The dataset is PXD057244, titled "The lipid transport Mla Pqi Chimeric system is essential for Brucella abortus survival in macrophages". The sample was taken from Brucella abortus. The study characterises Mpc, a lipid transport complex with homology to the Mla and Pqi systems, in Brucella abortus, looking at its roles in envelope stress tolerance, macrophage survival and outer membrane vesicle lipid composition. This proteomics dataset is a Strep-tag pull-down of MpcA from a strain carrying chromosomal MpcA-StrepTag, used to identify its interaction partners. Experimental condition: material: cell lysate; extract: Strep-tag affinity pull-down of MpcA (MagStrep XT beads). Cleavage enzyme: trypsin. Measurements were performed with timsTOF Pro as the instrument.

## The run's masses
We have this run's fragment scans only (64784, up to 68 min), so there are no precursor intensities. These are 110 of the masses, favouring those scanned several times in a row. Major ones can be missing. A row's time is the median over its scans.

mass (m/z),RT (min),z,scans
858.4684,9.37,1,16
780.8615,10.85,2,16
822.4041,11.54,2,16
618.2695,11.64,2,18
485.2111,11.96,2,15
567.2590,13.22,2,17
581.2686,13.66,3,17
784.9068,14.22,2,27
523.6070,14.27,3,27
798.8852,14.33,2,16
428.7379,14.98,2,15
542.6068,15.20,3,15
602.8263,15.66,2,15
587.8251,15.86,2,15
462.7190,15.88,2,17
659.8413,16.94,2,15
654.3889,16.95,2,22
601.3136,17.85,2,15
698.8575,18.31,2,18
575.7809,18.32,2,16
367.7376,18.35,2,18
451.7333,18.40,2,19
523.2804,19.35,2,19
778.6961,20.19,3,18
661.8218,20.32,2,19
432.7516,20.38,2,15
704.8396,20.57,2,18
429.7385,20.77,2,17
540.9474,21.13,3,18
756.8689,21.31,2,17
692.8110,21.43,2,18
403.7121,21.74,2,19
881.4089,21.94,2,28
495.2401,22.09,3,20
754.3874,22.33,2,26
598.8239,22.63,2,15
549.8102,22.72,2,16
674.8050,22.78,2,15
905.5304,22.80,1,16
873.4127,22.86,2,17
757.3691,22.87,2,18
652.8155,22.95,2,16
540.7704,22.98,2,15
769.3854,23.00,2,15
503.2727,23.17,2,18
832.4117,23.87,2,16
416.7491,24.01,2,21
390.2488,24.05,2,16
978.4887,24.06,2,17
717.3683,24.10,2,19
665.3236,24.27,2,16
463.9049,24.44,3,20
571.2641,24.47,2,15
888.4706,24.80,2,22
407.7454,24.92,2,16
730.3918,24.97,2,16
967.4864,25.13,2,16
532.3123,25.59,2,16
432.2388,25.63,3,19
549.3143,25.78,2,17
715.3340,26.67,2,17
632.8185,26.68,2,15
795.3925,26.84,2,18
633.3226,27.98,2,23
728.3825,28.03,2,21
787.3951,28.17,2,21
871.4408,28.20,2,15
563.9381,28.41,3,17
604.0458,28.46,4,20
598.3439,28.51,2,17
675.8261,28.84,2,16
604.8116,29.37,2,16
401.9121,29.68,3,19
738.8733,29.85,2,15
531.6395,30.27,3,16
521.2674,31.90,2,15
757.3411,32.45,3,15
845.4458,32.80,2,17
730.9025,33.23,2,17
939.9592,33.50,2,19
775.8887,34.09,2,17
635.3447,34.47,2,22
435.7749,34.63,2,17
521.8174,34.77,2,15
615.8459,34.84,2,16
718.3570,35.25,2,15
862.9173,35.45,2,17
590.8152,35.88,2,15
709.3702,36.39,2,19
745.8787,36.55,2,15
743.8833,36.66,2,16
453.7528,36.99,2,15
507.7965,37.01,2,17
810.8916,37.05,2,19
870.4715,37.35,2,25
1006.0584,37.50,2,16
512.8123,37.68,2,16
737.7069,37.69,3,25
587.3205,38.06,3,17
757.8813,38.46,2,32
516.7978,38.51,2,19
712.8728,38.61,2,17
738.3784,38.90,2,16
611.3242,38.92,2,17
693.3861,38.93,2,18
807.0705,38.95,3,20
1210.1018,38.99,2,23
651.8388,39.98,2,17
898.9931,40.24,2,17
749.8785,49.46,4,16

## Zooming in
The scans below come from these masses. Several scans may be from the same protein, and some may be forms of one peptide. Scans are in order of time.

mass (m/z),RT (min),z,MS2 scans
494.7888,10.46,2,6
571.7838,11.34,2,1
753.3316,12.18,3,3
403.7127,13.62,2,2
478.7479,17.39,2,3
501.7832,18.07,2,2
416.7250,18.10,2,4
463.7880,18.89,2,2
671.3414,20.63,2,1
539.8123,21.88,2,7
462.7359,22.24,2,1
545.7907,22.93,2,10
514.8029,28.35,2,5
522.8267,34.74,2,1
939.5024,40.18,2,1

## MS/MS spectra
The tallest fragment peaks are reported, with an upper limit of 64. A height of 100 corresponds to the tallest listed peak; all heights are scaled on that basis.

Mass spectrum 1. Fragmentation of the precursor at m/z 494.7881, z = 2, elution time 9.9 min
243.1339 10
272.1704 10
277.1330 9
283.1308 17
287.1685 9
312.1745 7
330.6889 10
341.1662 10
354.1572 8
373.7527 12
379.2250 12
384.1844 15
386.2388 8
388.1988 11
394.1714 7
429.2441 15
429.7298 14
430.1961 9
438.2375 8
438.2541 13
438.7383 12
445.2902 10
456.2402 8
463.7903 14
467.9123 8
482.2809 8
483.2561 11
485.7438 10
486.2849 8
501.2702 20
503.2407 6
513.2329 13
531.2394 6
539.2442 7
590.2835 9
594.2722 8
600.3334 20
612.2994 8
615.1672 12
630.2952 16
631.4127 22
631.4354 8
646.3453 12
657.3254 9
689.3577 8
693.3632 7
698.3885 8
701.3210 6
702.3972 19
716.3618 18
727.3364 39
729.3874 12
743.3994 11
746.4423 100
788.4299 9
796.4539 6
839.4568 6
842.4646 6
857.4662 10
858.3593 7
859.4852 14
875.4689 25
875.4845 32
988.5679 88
Peaks accounted for: {"y6": 631.4127, "y7 +D": 746.4423, "y8 +E": 875.4845, "b2 +LE": 243.1339, "b7": 743.3994, "b8 +V": 842.4646, "y8-H2O": 857.4662, "y8-H2O(2+)": 429.2441, "y8-NH3(2+)": 429.7298, "parent": 988.5679, "internal-GKTV": 386.2388, "internal-EDGK": 430.1961}
Putative peptide: LEDGKTVVK
Confidence: firm
Competing matches: none close
From: Cell envelope integrity protein EipB (eipB, Q2YRJ0)

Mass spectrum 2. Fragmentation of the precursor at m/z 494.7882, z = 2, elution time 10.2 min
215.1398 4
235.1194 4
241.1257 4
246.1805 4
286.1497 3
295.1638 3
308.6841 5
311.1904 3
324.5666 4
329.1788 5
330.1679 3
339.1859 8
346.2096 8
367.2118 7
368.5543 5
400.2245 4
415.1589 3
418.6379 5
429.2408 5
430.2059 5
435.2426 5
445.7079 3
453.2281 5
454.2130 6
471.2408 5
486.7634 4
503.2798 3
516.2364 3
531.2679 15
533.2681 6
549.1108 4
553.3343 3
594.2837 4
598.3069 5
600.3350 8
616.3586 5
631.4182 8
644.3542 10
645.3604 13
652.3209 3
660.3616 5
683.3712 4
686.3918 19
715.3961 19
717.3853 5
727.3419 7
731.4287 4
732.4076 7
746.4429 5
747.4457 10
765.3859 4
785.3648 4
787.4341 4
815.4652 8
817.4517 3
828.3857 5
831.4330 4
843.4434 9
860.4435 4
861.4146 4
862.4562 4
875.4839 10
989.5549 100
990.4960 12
The same precursor as scan 1 and at about the same time. The peaks in common include that scan's y6, y7 and y8.
Peaks accounted for: {"y2 +VK": 246.1805, "y6": 631.4182, "y7 +D": 746.4429, "y8 +E": 875.4839, "y8-H2O(2+)": 429.2408, "a2": 215.1398, "a3": 330.1679}
Putative peptide: LEDGKTVVK
Confidence: good
Competing matches: none close
From: Cell envelope integrity protein EipB (eipB, Q2YRJ0)
Probably mixed in: MRSGVIAQK, 2+, precursor 495.28. Ions: y3 346.2096, b5 531.2679, b6 644.3542, b7 715.3961

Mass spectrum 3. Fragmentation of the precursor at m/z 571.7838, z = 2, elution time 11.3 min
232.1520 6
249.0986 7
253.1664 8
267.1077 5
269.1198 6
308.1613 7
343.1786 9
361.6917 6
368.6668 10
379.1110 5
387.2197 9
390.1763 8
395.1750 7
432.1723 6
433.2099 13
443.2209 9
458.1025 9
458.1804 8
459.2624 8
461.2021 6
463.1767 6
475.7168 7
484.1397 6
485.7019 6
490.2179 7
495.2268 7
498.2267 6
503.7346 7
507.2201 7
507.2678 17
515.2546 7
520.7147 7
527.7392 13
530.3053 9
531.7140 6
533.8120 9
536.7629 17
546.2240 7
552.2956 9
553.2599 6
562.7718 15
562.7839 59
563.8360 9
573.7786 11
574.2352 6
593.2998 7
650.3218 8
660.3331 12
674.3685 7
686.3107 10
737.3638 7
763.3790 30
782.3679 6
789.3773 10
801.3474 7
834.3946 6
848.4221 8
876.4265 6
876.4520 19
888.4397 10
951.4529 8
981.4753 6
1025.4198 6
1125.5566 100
Peaks accounted for: {"y6": 763.3790, "y7 +I": 876.4520, "y8(2+) +H": 507.2678, "b2 +EH": 267.1077, "b4 +ID": 495.2268, "b7(2+) +RVD": 433.2099, "b2-H2O": 249.0986, "b8-NH3(2+)": 490.2179, "parent-H2O(2+)": 562.7839}
Putative peptide: EHIDRVDMK
Confidence: firm
Competing matches: none close
From: histidine kinase (bvrS, Q57AG8)

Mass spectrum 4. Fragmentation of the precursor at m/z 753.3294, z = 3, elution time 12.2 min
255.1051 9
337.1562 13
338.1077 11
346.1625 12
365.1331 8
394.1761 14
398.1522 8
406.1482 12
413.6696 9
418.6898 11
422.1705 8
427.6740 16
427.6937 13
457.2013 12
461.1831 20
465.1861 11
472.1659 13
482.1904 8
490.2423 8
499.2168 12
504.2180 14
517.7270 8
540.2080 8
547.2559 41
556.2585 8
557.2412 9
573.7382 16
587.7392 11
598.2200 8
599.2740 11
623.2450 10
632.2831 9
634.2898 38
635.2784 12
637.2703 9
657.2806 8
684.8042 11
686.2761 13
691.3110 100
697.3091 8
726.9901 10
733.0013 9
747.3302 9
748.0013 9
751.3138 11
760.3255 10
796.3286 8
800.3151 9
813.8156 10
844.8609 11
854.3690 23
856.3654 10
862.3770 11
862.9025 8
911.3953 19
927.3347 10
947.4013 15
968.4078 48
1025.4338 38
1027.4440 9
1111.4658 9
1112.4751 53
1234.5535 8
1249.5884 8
Peaks accounted for: no assignments
Putative peptide: not identified

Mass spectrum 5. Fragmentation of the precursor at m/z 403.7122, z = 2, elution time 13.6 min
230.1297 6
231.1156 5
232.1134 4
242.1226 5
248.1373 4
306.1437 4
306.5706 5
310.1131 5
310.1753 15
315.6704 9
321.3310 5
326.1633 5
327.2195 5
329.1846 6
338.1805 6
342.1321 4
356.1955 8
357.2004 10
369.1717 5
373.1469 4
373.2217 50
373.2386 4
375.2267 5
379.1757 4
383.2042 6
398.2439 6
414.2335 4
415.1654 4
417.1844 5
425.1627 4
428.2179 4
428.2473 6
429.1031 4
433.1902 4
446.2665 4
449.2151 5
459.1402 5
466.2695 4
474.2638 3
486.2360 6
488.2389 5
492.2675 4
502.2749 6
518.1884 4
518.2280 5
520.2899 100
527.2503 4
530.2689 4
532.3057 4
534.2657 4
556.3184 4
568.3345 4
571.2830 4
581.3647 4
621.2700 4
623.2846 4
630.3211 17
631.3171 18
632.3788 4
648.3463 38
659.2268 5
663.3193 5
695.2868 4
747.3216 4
Peaks accounted for: {"y3 +PTR": 373.2217, "y4 +F": 520.2899, "y5 +Q": 648.3463, "y3-NH3": 356.1955, "y4-H2O": 502.2749, "y5-NH3": 631.3171, "y5-H2O(2+)": 315.6704, "b4-NH3": 417.1844}
Putative peptide: GTQFPTR
Confidence: good
Competing matches: none close
From: Cell envelope integrity protein EipB (eipB, Q2YRJ0)

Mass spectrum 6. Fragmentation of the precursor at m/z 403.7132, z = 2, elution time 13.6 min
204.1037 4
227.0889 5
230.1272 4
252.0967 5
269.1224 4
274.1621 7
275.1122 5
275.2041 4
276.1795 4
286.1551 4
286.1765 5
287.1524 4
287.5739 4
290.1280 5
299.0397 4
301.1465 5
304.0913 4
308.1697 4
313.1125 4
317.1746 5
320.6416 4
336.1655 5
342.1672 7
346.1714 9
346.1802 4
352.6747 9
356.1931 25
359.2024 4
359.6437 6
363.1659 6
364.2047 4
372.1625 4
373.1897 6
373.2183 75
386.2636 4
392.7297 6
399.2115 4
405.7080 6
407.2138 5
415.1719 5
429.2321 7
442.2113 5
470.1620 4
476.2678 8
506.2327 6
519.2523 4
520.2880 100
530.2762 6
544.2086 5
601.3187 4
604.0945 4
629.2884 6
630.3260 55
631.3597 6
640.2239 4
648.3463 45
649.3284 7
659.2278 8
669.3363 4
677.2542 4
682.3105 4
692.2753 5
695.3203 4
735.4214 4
The same precursor as scan 5 and at about the same time. Shared peaks include that scan's y3, y4 and y5.
Peaks accounted for: {"y3 +PTR": 373.2183, "y4 +F": 520.2880, "y5 +Q": 648.3463, "y3-NH3": 356.1931, "y5-H2O": 630.3260, "b3-H2O": 269.1224, "internal-QFP": 373.1897}
Putative peptide: GTQFPTR
Confidence: good
Competing matches: none close
From: Cell envelope integrity protein EipB (eipB, Q2YRJ0)

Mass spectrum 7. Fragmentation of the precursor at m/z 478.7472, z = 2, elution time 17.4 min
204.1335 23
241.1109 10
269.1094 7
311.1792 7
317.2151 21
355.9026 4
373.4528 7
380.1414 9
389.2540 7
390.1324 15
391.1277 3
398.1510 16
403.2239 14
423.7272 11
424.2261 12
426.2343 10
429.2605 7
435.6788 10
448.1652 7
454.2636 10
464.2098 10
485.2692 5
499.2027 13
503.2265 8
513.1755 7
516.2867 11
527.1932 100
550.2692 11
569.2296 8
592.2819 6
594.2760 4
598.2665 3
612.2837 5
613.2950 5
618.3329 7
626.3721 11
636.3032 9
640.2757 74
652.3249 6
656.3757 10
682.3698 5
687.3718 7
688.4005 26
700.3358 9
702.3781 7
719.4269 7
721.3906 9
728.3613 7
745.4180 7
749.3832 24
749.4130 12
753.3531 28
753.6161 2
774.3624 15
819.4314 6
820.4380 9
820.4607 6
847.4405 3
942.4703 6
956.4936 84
Peaks accounted for: {"y2 +GK": 204.1335, "y3 +I": 317.2151, "y6 +EEL": 688.4005, "y7 +M": 819.4314, "b2 +HM": 269.1094, "b3 +E": 398.1510, "b4 +E": 527.1932, "b5 +L": 640.2757, "b6 +I": 753.3531, "b3-H2O": 380.1414, "a2": 241.1109, "a5": 612.2837, "parent": 956.4936, "internal-MEE": 390.1324}
Putative peptide: HMEELIGK
Confidence: firm
Competing matches: none close
From: Cell envelope integrity protein EipB (eipB, Q2YRJ0)

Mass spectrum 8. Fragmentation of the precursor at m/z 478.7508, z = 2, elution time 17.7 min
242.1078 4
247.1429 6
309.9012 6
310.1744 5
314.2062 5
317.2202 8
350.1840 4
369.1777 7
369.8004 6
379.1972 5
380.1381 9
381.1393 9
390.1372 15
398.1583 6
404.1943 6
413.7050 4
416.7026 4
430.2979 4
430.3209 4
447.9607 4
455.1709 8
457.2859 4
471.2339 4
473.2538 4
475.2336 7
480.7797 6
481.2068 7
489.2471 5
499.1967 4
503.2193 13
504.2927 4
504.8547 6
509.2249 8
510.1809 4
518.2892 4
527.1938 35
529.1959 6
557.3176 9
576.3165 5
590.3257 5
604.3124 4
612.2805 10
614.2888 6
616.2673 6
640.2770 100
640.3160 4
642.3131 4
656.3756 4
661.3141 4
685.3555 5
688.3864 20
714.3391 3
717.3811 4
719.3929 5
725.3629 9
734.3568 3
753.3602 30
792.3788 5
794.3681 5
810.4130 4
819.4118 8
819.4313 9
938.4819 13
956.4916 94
The same precursor as scan 7 and at about the same time. Shared peaks include that scan's b4, b5, b6, y3, y6 and y7.
Peaks accounted for: {"y3 +IGK": 317.2202, "y4 +L": 430.2979, "y6 +EE": 688.3864, "y7 +M": 819.4313, "b4": 527.1938, "b5 +L": 640.2770, "b6 +I": 753.3602, "b3-H2O": 380.1381, "b7-H2O": 792.3788, "a4": 499.1967, "a5": 612.2805, "a6": 725.3629, "parent": 956.4916, "internal-MEEL": 503.2193}
Putative peptide: HMEELIGK
Confidence: firm
Competing matches: none close
From: Cell envelope integrity protein EipB (eipB, Q2YRJ0)

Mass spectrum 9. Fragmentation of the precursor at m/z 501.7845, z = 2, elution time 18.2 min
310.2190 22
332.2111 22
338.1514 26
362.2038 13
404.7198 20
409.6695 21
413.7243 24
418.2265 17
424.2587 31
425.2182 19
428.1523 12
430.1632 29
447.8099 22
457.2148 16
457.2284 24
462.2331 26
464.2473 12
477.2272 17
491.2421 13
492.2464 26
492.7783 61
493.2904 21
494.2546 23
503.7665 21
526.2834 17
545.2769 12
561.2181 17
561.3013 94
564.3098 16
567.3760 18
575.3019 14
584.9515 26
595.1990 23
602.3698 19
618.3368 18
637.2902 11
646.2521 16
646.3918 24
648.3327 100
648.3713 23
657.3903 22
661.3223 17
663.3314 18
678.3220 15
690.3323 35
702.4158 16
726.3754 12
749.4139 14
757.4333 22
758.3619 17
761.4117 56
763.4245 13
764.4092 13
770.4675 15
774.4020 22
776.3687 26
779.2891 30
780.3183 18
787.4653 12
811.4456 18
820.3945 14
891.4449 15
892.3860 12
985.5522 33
Peaks accounted for: {"y4": 464.2473, "y5 +P": 561.3013, "y6 +S": 648.3327, "y7 +I": 761.4117, "b4-H2O": 424.2587, "parent-H2O(2+)": 492.7783}
Putative peptide: QLISPTSTR
Confidence: firm
Competing matches: none close
From: histidine kinase (bvrS, Q57AG8)

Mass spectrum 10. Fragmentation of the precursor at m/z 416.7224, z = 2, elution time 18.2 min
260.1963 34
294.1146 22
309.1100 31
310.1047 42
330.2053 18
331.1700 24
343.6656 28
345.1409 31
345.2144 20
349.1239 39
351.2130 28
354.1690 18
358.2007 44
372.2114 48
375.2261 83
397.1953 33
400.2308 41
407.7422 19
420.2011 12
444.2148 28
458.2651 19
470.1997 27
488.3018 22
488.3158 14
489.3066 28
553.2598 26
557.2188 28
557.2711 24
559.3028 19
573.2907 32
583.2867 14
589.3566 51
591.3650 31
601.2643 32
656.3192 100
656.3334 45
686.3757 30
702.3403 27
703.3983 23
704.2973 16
Peaks accounted for: {"y2 +LK": 260.1963, "y3 +D": 375.2261, "y4 +L": 488.3018, "y5 +T": 589.3566, "y6 +N": 703.3983, "b3 +ENT": 345.1409, "y3-NH3": 358.2007, "y6-NH3": 686.3757}
Putative peptide: ENTLDLK
Confidence: firm
Competing matches: none close
From: Cell envelope integrity protein EipB (eipB, Q2YRJ0)

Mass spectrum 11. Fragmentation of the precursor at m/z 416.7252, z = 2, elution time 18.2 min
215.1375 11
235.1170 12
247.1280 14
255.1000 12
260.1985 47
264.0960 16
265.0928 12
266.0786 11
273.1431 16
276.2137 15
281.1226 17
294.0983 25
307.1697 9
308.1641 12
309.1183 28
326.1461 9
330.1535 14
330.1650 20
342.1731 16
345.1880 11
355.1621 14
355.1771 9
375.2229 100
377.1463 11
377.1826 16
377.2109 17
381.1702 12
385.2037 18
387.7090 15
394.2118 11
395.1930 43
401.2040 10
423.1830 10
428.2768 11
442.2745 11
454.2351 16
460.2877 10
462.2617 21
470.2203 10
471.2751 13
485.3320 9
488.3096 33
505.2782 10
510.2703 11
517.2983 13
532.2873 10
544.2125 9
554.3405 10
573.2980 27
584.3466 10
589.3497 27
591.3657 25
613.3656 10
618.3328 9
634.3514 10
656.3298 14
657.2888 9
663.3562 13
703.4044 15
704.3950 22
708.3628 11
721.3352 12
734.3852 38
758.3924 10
The same precursor as scan 10 and at about the same time. Recurring here: that scan's y2, y3, y4, y5 and y6.
Peaks accounted for: {"y2 +LK": 260.1985, "y3 +D": 375.2229, "y4 +L": 488.3096, "y5 +T": 589.3497, "y6 +N": 703.4044, "y4-NH3": 471.2751, "internal-TLD": 330.1650}
Putative peptide: ENTLDLK
Confidence: good
Competing matches: none close
From: Cell envelope integrity protein EipB (eipB, Q2YRJ0)

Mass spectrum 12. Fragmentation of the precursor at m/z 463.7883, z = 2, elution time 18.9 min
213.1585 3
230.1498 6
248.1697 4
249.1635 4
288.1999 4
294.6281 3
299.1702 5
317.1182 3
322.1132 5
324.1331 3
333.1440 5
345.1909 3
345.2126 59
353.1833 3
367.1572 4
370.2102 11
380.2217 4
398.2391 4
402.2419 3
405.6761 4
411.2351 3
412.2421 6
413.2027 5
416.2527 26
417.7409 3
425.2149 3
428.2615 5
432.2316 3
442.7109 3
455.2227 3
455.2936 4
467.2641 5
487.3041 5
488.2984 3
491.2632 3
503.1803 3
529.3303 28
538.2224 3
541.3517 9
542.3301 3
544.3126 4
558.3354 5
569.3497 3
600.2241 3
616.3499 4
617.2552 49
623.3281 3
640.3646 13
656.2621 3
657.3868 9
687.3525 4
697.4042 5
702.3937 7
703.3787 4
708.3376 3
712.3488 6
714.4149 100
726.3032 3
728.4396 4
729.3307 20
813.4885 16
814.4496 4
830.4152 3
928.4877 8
Peaks accounted for: {"y3 +PTK": 345.2126, "y4 +A": 416.2527, "y5 +I": 529.3303, "y6 +Q": 657.3868, "y7 +G": 714.4149, "y8 +V": 813.4885, "b2 +LV": 213.1585, "b4 +GQ": 398.2391, "y2-H2O": 230.1498, "y6-NH3": 640.3646, "b4-H2O": 380.2217, "internal-GQI": 299.1702, "internal-GQIA": 370.2102}
Putative peptide: LVGQIAPTK
Confidence: firm
Competing matches: none close
From: Proline-rich extensin (BAB1_1035, Q2YQ55)

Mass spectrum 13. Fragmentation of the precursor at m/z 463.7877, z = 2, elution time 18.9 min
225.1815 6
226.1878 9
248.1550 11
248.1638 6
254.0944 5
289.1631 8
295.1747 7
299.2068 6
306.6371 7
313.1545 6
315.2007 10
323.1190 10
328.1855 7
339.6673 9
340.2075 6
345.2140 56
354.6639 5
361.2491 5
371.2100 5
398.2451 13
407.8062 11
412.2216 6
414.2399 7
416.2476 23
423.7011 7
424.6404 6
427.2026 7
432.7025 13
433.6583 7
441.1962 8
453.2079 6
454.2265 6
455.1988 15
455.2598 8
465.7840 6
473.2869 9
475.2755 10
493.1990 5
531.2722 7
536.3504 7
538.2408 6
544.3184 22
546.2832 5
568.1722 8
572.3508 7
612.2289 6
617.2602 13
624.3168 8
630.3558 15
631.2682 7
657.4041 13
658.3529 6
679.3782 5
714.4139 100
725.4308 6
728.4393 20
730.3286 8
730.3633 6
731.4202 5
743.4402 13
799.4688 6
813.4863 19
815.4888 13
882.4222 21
The same precursor as scan 12 and at about the same time. Recurring here: that scan's b4, y3, y4, y7 and y8.
Peaks accounted for: {"y2 +TK": 248.1638, "y3 +P": 345.2140, "y4 +A": 416.2476, "y6 +QI": 657.4041, "y7 +G": 714.4139, "y8 +V": 813.4863, "b4": 398.2451, "y3-NH3": 328.1855}
Putative peptide: LVGQIAPTK
Confidence: firm
Competing matches: none close
From: Proline-rich extensin (BAB1_1035, Q2YQ55)
Probably mixed in: QAAIAAINR, 2+, precursor 464.27. Ions: y2 289.1631, b5 455.2598, y4 473.2869, y5 544.3184, y7 728.4393

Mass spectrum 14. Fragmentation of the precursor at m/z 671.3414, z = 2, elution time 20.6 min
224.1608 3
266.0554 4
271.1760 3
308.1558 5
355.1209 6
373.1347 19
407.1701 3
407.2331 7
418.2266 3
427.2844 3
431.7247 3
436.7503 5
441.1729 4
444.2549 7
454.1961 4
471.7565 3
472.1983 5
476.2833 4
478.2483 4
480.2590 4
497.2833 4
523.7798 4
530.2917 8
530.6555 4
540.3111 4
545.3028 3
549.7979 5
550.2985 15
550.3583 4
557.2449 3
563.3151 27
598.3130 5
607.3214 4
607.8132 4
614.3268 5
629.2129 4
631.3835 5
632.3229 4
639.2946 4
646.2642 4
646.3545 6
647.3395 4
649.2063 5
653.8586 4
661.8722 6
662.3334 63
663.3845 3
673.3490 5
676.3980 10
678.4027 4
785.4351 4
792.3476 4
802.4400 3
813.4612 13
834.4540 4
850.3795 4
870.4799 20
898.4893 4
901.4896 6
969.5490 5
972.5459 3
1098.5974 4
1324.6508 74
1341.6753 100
Peaks accounted for: {"y4": 476.2833, "y5 +S": 563.3151, "y6 +L": 676.3980, "y7 +H": 813.4612, "y7(2+)": 407.2331, "y8 +G": 870.4799, "y9 +V": 969.5490, "y10 +E": 1098.5974, "y10(2+)": 549.7979, "y11(2+) +D": 607.3214, "b3 +QDE": 373.1347, "b4 +V": 472.1983, "y2-NH3": 271.1760, "y5-H2O": 545.3028, "y11-H2O(2+)": 598.3130, "b3-H2O": 355.1209, "b4-H2O": 454.1961, "parent-H2O(2+)": 662.3334, "parent": 1341.6753}
Putative peptide: QDEVGHLSTSIR
Confidence: firm
Competing matches: none close
From: histidine kinase (bvrS, Q57AG8)

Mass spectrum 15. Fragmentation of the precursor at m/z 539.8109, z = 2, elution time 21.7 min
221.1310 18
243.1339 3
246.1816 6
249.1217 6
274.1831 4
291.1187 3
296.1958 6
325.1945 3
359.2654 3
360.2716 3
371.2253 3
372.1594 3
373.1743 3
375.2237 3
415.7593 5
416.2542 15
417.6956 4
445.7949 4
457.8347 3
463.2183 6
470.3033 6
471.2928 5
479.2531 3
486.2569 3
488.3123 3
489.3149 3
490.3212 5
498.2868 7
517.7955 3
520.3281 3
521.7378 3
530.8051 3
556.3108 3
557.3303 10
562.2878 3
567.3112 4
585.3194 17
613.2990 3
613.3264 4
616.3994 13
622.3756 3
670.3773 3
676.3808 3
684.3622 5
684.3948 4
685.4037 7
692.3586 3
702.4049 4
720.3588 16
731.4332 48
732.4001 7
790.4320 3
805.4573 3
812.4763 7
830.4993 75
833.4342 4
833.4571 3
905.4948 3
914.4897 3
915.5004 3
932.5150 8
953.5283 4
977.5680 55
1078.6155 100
Peaks accounted for: {"y2 +VK": 246.1816, "y3 +L": 359.2654, "y4 +E": 488.3123, "y5 +K": 616.3994, "y6 +D": 731.4332, "y7 +V": 830.4993, "y7(2+)": 415.7593, "y8 +F": 977.5680, "b2 +TF": 249.1217, "b4 +VD": 463.2183, "b6 +KE": 720.3588, "b7 +L": 833.4342, "b8 +V": 932.5150, "y4-H2O": 470.3033, "y7-H2O": 812.4763, "b8-H2O": 914.4897, "b8-NH3": 915.5004, "a2": 221.1310, "a6": 692.3586, "parent-H2O(2+)": 530.8051, "parent": 1078.6155, "internal-EL": 243.1339, "internal-DKE": 373.1743, "internal-DKEL": 486.2569}
Putative peptide: TFVDKELVK
Confidence: firm
Competing matches: none close
From: Cell envelope integrity protein EipB (eipB, Q2YRJ0)

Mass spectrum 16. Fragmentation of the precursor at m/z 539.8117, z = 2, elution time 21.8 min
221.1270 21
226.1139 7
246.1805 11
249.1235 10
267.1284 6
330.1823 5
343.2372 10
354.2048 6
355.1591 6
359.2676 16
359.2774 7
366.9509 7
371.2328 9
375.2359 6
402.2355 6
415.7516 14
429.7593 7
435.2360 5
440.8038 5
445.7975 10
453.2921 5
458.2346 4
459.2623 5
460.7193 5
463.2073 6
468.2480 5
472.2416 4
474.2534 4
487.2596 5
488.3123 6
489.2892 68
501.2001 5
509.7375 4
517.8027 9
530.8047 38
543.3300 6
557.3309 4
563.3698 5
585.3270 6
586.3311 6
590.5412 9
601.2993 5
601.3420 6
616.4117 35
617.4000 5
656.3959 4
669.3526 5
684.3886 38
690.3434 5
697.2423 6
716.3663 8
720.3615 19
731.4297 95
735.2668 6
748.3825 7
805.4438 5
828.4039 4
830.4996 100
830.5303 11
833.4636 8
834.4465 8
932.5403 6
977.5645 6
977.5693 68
Same precursor as scan 15 and at about the same time. The peaks in common include scan 15's y2, y3, y4, y5, y6, y7, y7(2+) and y8.
Peaks accounted for: {"y2 +VK": 246.1805, "y3 +L": 359.2676, "y4 +E": 488.3123, "y5 +K": 616.4117, "y6 +D": 731.4297, "y7 +V": 830.4996, "y7(2+)": 415.7516, "y8 +F": 977.5645, "y8(2+)": 489.2892, "b2 +TF": 249.1235, "b6": 720.3615, "b3-H2O": 330.1823, "a2": 221.1270, "parent-H2O(2+)": 530.8047, "internal-VDKE": 472.2416}
Putative peptide: TFVDKELVK
Confidence: firm
Competing matches: none close
From: Cell envelope integrity protein EipB (eipB, Q2YRJ0)

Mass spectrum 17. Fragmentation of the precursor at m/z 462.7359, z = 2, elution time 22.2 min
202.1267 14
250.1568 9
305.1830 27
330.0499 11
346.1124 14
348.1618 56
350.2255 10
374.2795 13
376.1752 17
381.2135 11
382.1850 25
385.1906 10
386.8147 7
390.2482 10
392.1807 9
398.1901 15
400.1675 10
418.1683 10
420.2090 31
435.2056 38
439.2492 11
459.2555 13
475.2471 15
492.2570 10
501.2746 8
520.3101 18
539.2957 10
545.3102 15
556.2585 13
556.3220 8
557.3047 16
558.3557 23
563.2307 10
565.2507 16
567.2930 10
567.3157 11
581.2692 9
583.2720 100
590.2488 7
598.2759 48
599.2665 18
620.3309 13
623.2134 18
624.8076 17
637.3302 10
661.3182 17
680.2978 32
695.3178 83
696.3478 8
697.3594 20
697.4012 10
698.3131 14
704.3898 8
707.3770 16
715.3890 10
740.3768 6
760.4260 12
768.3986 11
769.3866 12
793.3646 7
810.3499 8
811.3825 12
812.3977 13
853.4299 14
Peaks accounted for: {"y3 +TGK": 305.1830, "y4 +D": 420.2090, "y5 +Y": 583.2720, "y7 +DI": 811.3825, "y7-H2O": 793.3646}
Putative peptide: LDIYDTGK
Confidence: firm
Competing matches: none close
From: Cell envelope integrity protein EipB (eipB, Q2YRJ0)

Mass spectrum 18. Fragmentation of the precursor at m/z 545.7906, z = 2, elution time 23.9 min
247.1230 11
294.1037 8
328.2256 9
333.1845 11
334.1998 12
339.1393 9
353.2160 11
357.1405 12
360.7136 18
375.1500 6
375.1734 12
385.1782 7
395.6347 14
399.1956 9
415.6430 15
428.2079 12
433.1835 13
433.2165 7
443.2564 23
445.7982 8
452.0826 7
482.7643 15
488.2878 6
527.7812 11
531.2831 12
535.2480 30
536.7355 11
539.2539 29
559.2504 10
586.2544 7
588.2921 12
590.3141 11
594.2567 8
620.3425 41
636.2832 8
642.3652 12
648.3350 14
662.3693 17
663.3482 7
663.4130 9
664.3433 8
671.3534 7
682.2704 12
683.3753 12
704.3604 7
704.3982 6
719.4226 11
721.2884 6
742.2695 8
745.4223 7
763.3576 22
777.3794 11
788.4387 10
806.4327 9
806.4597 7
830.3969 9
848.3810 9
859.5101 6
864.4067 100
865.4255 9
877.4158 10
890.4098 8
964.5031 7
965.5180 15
Peaks accounted for: {"y3 +ASR": 333.1845, "y5 +SD": 535.2480, "y6 +I": 648.3350, "y7 +D": 763.3576, "y8 +T": 864.4067, "b3 +LIT": 328.2256, "b4 +D": 443.2564}
Putative peptide: LITDISDASR
Confidence: firm
Competing matches: none close
From: histidine kinase (bvrS, Q57AG8)

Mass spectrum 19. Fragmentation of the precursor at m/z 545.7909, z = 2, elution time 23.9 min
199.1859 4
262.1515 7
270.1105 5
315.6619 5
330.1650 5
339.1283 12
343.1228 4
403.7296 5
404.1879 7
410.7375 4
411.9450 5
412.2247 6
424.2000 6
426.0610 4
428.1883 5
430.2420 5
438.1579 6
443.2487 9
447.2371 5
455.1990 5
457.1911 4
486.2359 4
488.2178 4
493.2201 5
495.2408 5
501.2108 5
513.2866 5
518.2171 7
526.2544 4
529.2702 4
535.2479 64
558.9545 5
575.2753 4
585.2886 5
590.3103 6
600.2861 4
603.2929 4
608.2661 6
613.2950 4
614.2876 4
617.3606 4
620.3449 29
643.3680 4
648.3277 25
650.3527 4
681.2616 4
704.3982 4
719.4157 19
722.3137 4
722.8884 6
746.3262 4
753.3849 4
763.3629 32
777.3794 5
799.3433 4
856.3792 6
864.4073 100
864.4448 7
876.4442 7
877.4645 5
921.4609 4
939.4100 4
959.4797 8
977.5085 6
Same precursor as scan 18 and at about the same time. Shared peaks include that scan's b4, y5, y6, y7 and y8.
Peaks accounted for: {"y2 +SR": 262.1515, "y5 +SDA": 535.2479, "y6 +I": 648.3277, "y7 +D": 763.3629, "y8 +T": 864.4073, "y9 +I": 977.5085, "b4": 443.2487, "b6 +IS": 643.3680, "y5-NH3": 518.2171, "y6-H2O(2+)": 315.6619, "y7-NH3": 746.3262, "y8-NH3(2+)": 424.2000, "y9-H2O": 959.4797, "internal-ITD": 330.1650}
Putative peptide: LITDISDASR
Confidence: firm
Competing matches: none close
From: histidine kinase (bvrS, Q57AG8)

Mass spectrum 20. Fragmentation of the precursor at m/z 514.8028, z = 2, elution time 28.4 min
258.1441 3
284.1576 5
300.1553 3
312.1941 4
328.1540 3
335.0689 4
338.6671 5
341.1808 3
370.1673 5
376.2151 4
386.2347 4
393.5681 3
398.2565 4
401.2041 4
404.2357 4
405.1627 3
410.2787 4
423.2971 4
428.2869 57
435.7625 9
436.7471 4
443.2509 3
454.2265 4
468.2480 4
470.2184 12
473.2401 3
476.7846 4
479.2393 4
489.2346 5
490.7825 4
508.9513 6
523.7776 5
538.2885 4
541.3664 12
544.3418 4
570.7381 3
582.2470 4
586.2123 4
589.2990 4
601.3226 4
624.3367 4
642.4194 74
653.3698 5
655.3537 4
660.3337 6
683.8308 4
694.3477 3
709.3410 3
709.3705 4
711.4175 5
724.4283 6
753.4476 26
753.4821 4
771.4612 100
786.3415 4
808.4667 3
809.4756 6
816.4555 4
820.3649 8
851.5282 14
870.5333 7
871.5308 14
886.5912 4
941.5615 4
Peaks accounted for: {"y4": 428.2869, "y5 +L": 541.3664, "y6 +T": 642.4194, "y7 +E": 771.4612, "y7(2+)": 386.2347, "y8 +V": 870.5333, "y8(2+)": 435.7625, "y9 +A": 941.5615, "b3 +SAV": 258.1441, "b6 +ETL": 601.3226, "y4-H2O": 410.2787, "y7-H2O": 753.4476, "b5-H2O": 470.2184, "internal-AVE": 300.1553, "internal-TLP": 312.1941, "internal-AVET": 401.2041, "internal-VETL": 443.2509}
Putative peptide: SAVETLPLAK
Confidence: firm
Competing matches: none close
From: histidine kinase (bvrS, Q57AG8)

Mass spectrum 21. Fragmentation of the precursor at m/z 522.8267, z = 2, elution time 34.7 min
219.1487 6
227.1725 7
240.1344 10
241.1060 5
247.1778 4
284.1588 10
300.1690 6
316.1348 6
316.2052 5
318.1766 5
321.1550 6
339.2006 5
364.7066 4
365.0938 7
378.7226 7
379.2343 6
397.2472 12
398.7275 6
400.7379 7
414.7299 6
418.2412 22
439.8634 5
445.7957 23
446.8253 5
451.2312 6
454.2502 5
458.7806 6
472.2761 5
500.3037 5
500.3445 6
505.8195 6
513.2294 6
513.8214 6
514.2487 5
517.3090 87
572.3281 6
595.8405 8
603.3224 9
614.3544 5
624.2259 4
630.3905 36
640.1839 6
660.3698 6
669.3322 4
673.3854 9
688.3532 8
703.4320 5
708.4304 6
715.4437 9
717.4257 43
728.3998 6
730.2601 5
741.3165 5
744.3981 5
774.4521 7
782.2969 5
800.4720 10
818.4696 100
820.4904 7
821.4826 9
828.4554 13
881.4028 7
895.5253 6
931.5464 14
Peaks accounted for: {"y4": 418.2412, "y5 +V": 517.3090, "y6 +L": 630.3905, "y7 +S": 717.4257, "y8 +T": 818.4696, "y9 +L": 931.5464, "b2 +LL": 227.1725, "y3-NH3": 300.1690, "y8-H2O": 800.4720, "y8-H2O(2+)": 400.7379, "b4-H2O": 397.2472, "parent-H2O(2+)": 513.8214}
Putative peptide: LLTSLVTAAR
Confidence: firm
Competing matches: none close
From: histidine kinase (bvrS, Q57AG8)

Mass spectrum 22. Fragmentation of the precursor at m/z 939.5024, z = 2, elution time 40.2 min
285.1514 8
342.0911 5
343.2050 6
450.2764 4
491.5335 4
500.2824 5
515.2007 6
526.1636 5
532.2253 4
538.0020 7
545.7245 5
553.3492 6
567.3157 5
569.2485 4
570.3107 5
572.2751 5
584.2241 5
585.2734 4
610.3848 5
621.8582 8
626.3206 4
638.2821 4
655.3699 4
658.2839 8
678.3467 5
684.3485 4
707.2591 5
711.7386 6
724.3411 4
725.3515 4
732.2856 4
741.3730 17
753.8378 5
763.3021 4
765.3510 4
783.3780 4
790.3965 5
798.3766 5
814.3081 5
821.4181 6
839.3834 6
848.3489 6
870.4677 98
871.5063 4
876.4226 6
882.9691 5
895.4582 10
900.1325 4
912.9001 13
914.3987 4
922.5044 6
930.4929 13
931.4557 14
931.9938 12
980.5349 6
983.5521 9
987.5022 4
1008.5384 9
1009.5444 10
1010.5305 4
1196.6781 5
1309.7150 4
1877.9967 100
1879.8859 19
Peaks accounted for: {"y7": 870.4677, "y8 +I": 983.5521, "y16(2+)": 882.9691, "b5": 570.3107, "b6 +N": 684.3485, "b7 +G": 741.3730, "b9 +PG": 895.4582, "b10 +I": 1008.5384, "b7-NH3": 724.3411, "b8-NH3": 821.4181, "a10": 980.5349, "parent-H2O(2+)": 930.4929, "parent": 1877.9967, "internal-PIENI": 567.3157, "b10 13C": 1009.5444}
Putative peptide: ILVEDNGPGIPIENIER
Confidence: good
Competing matches: none close
From: histidine kinase (bvrS, Q57AG8)

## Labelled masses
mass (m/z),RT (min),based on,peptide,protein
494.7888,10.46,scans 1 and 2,LEDGKTVVK,eipB
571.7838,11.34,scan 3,EHIDRVDMK,bvrS
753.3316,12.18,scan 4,unknown,-
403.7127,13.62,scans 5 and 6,GTQFPTR,eipB
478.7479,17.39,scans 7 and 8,HMEELIGK,eipB
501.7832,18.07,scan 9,QLISPTSTR,bvrS
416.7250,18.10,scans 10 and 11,ENTLDLK,eipB
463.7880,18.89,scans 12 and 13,LVGQIAPTK,Proline-rich extensin (Q2YQ55)
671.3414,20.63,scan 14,QDEVGHLSTSIR,bvrS
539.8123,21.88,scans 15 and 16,TFVDKELVK,eipB
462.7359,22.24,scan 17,LDIYDTGK,eipB
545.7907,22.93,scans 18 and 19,LITDISDASR,bvrS
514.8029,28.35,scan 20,SAVETLPLAK,bvrS
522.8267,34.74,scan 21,LLTSLVTAAR,bvrS
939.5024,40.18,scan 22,ILVEDNGPGIPIENIER,bvrS

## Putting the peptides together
- Scans 1, 2, 5, 6, 7, 8, 10, 11, 15, 16 and 17: 6 peptides of Cell envelope integrity protein EipB (eipB, Q2YRJ0). These scans cover residues 113-121, 129-137, 143-164 and 266-273 of its 280 residues.
- Scans 3, 9, 14, 18, 19, 20, 21 and 22: 7 peptides of histidine kinase (bvrS, Q57AG8). These scans cover residues 145-153, 341-352, 385-394, 416-425, 433-441, 443-452 and 521-537 of its 601 residues.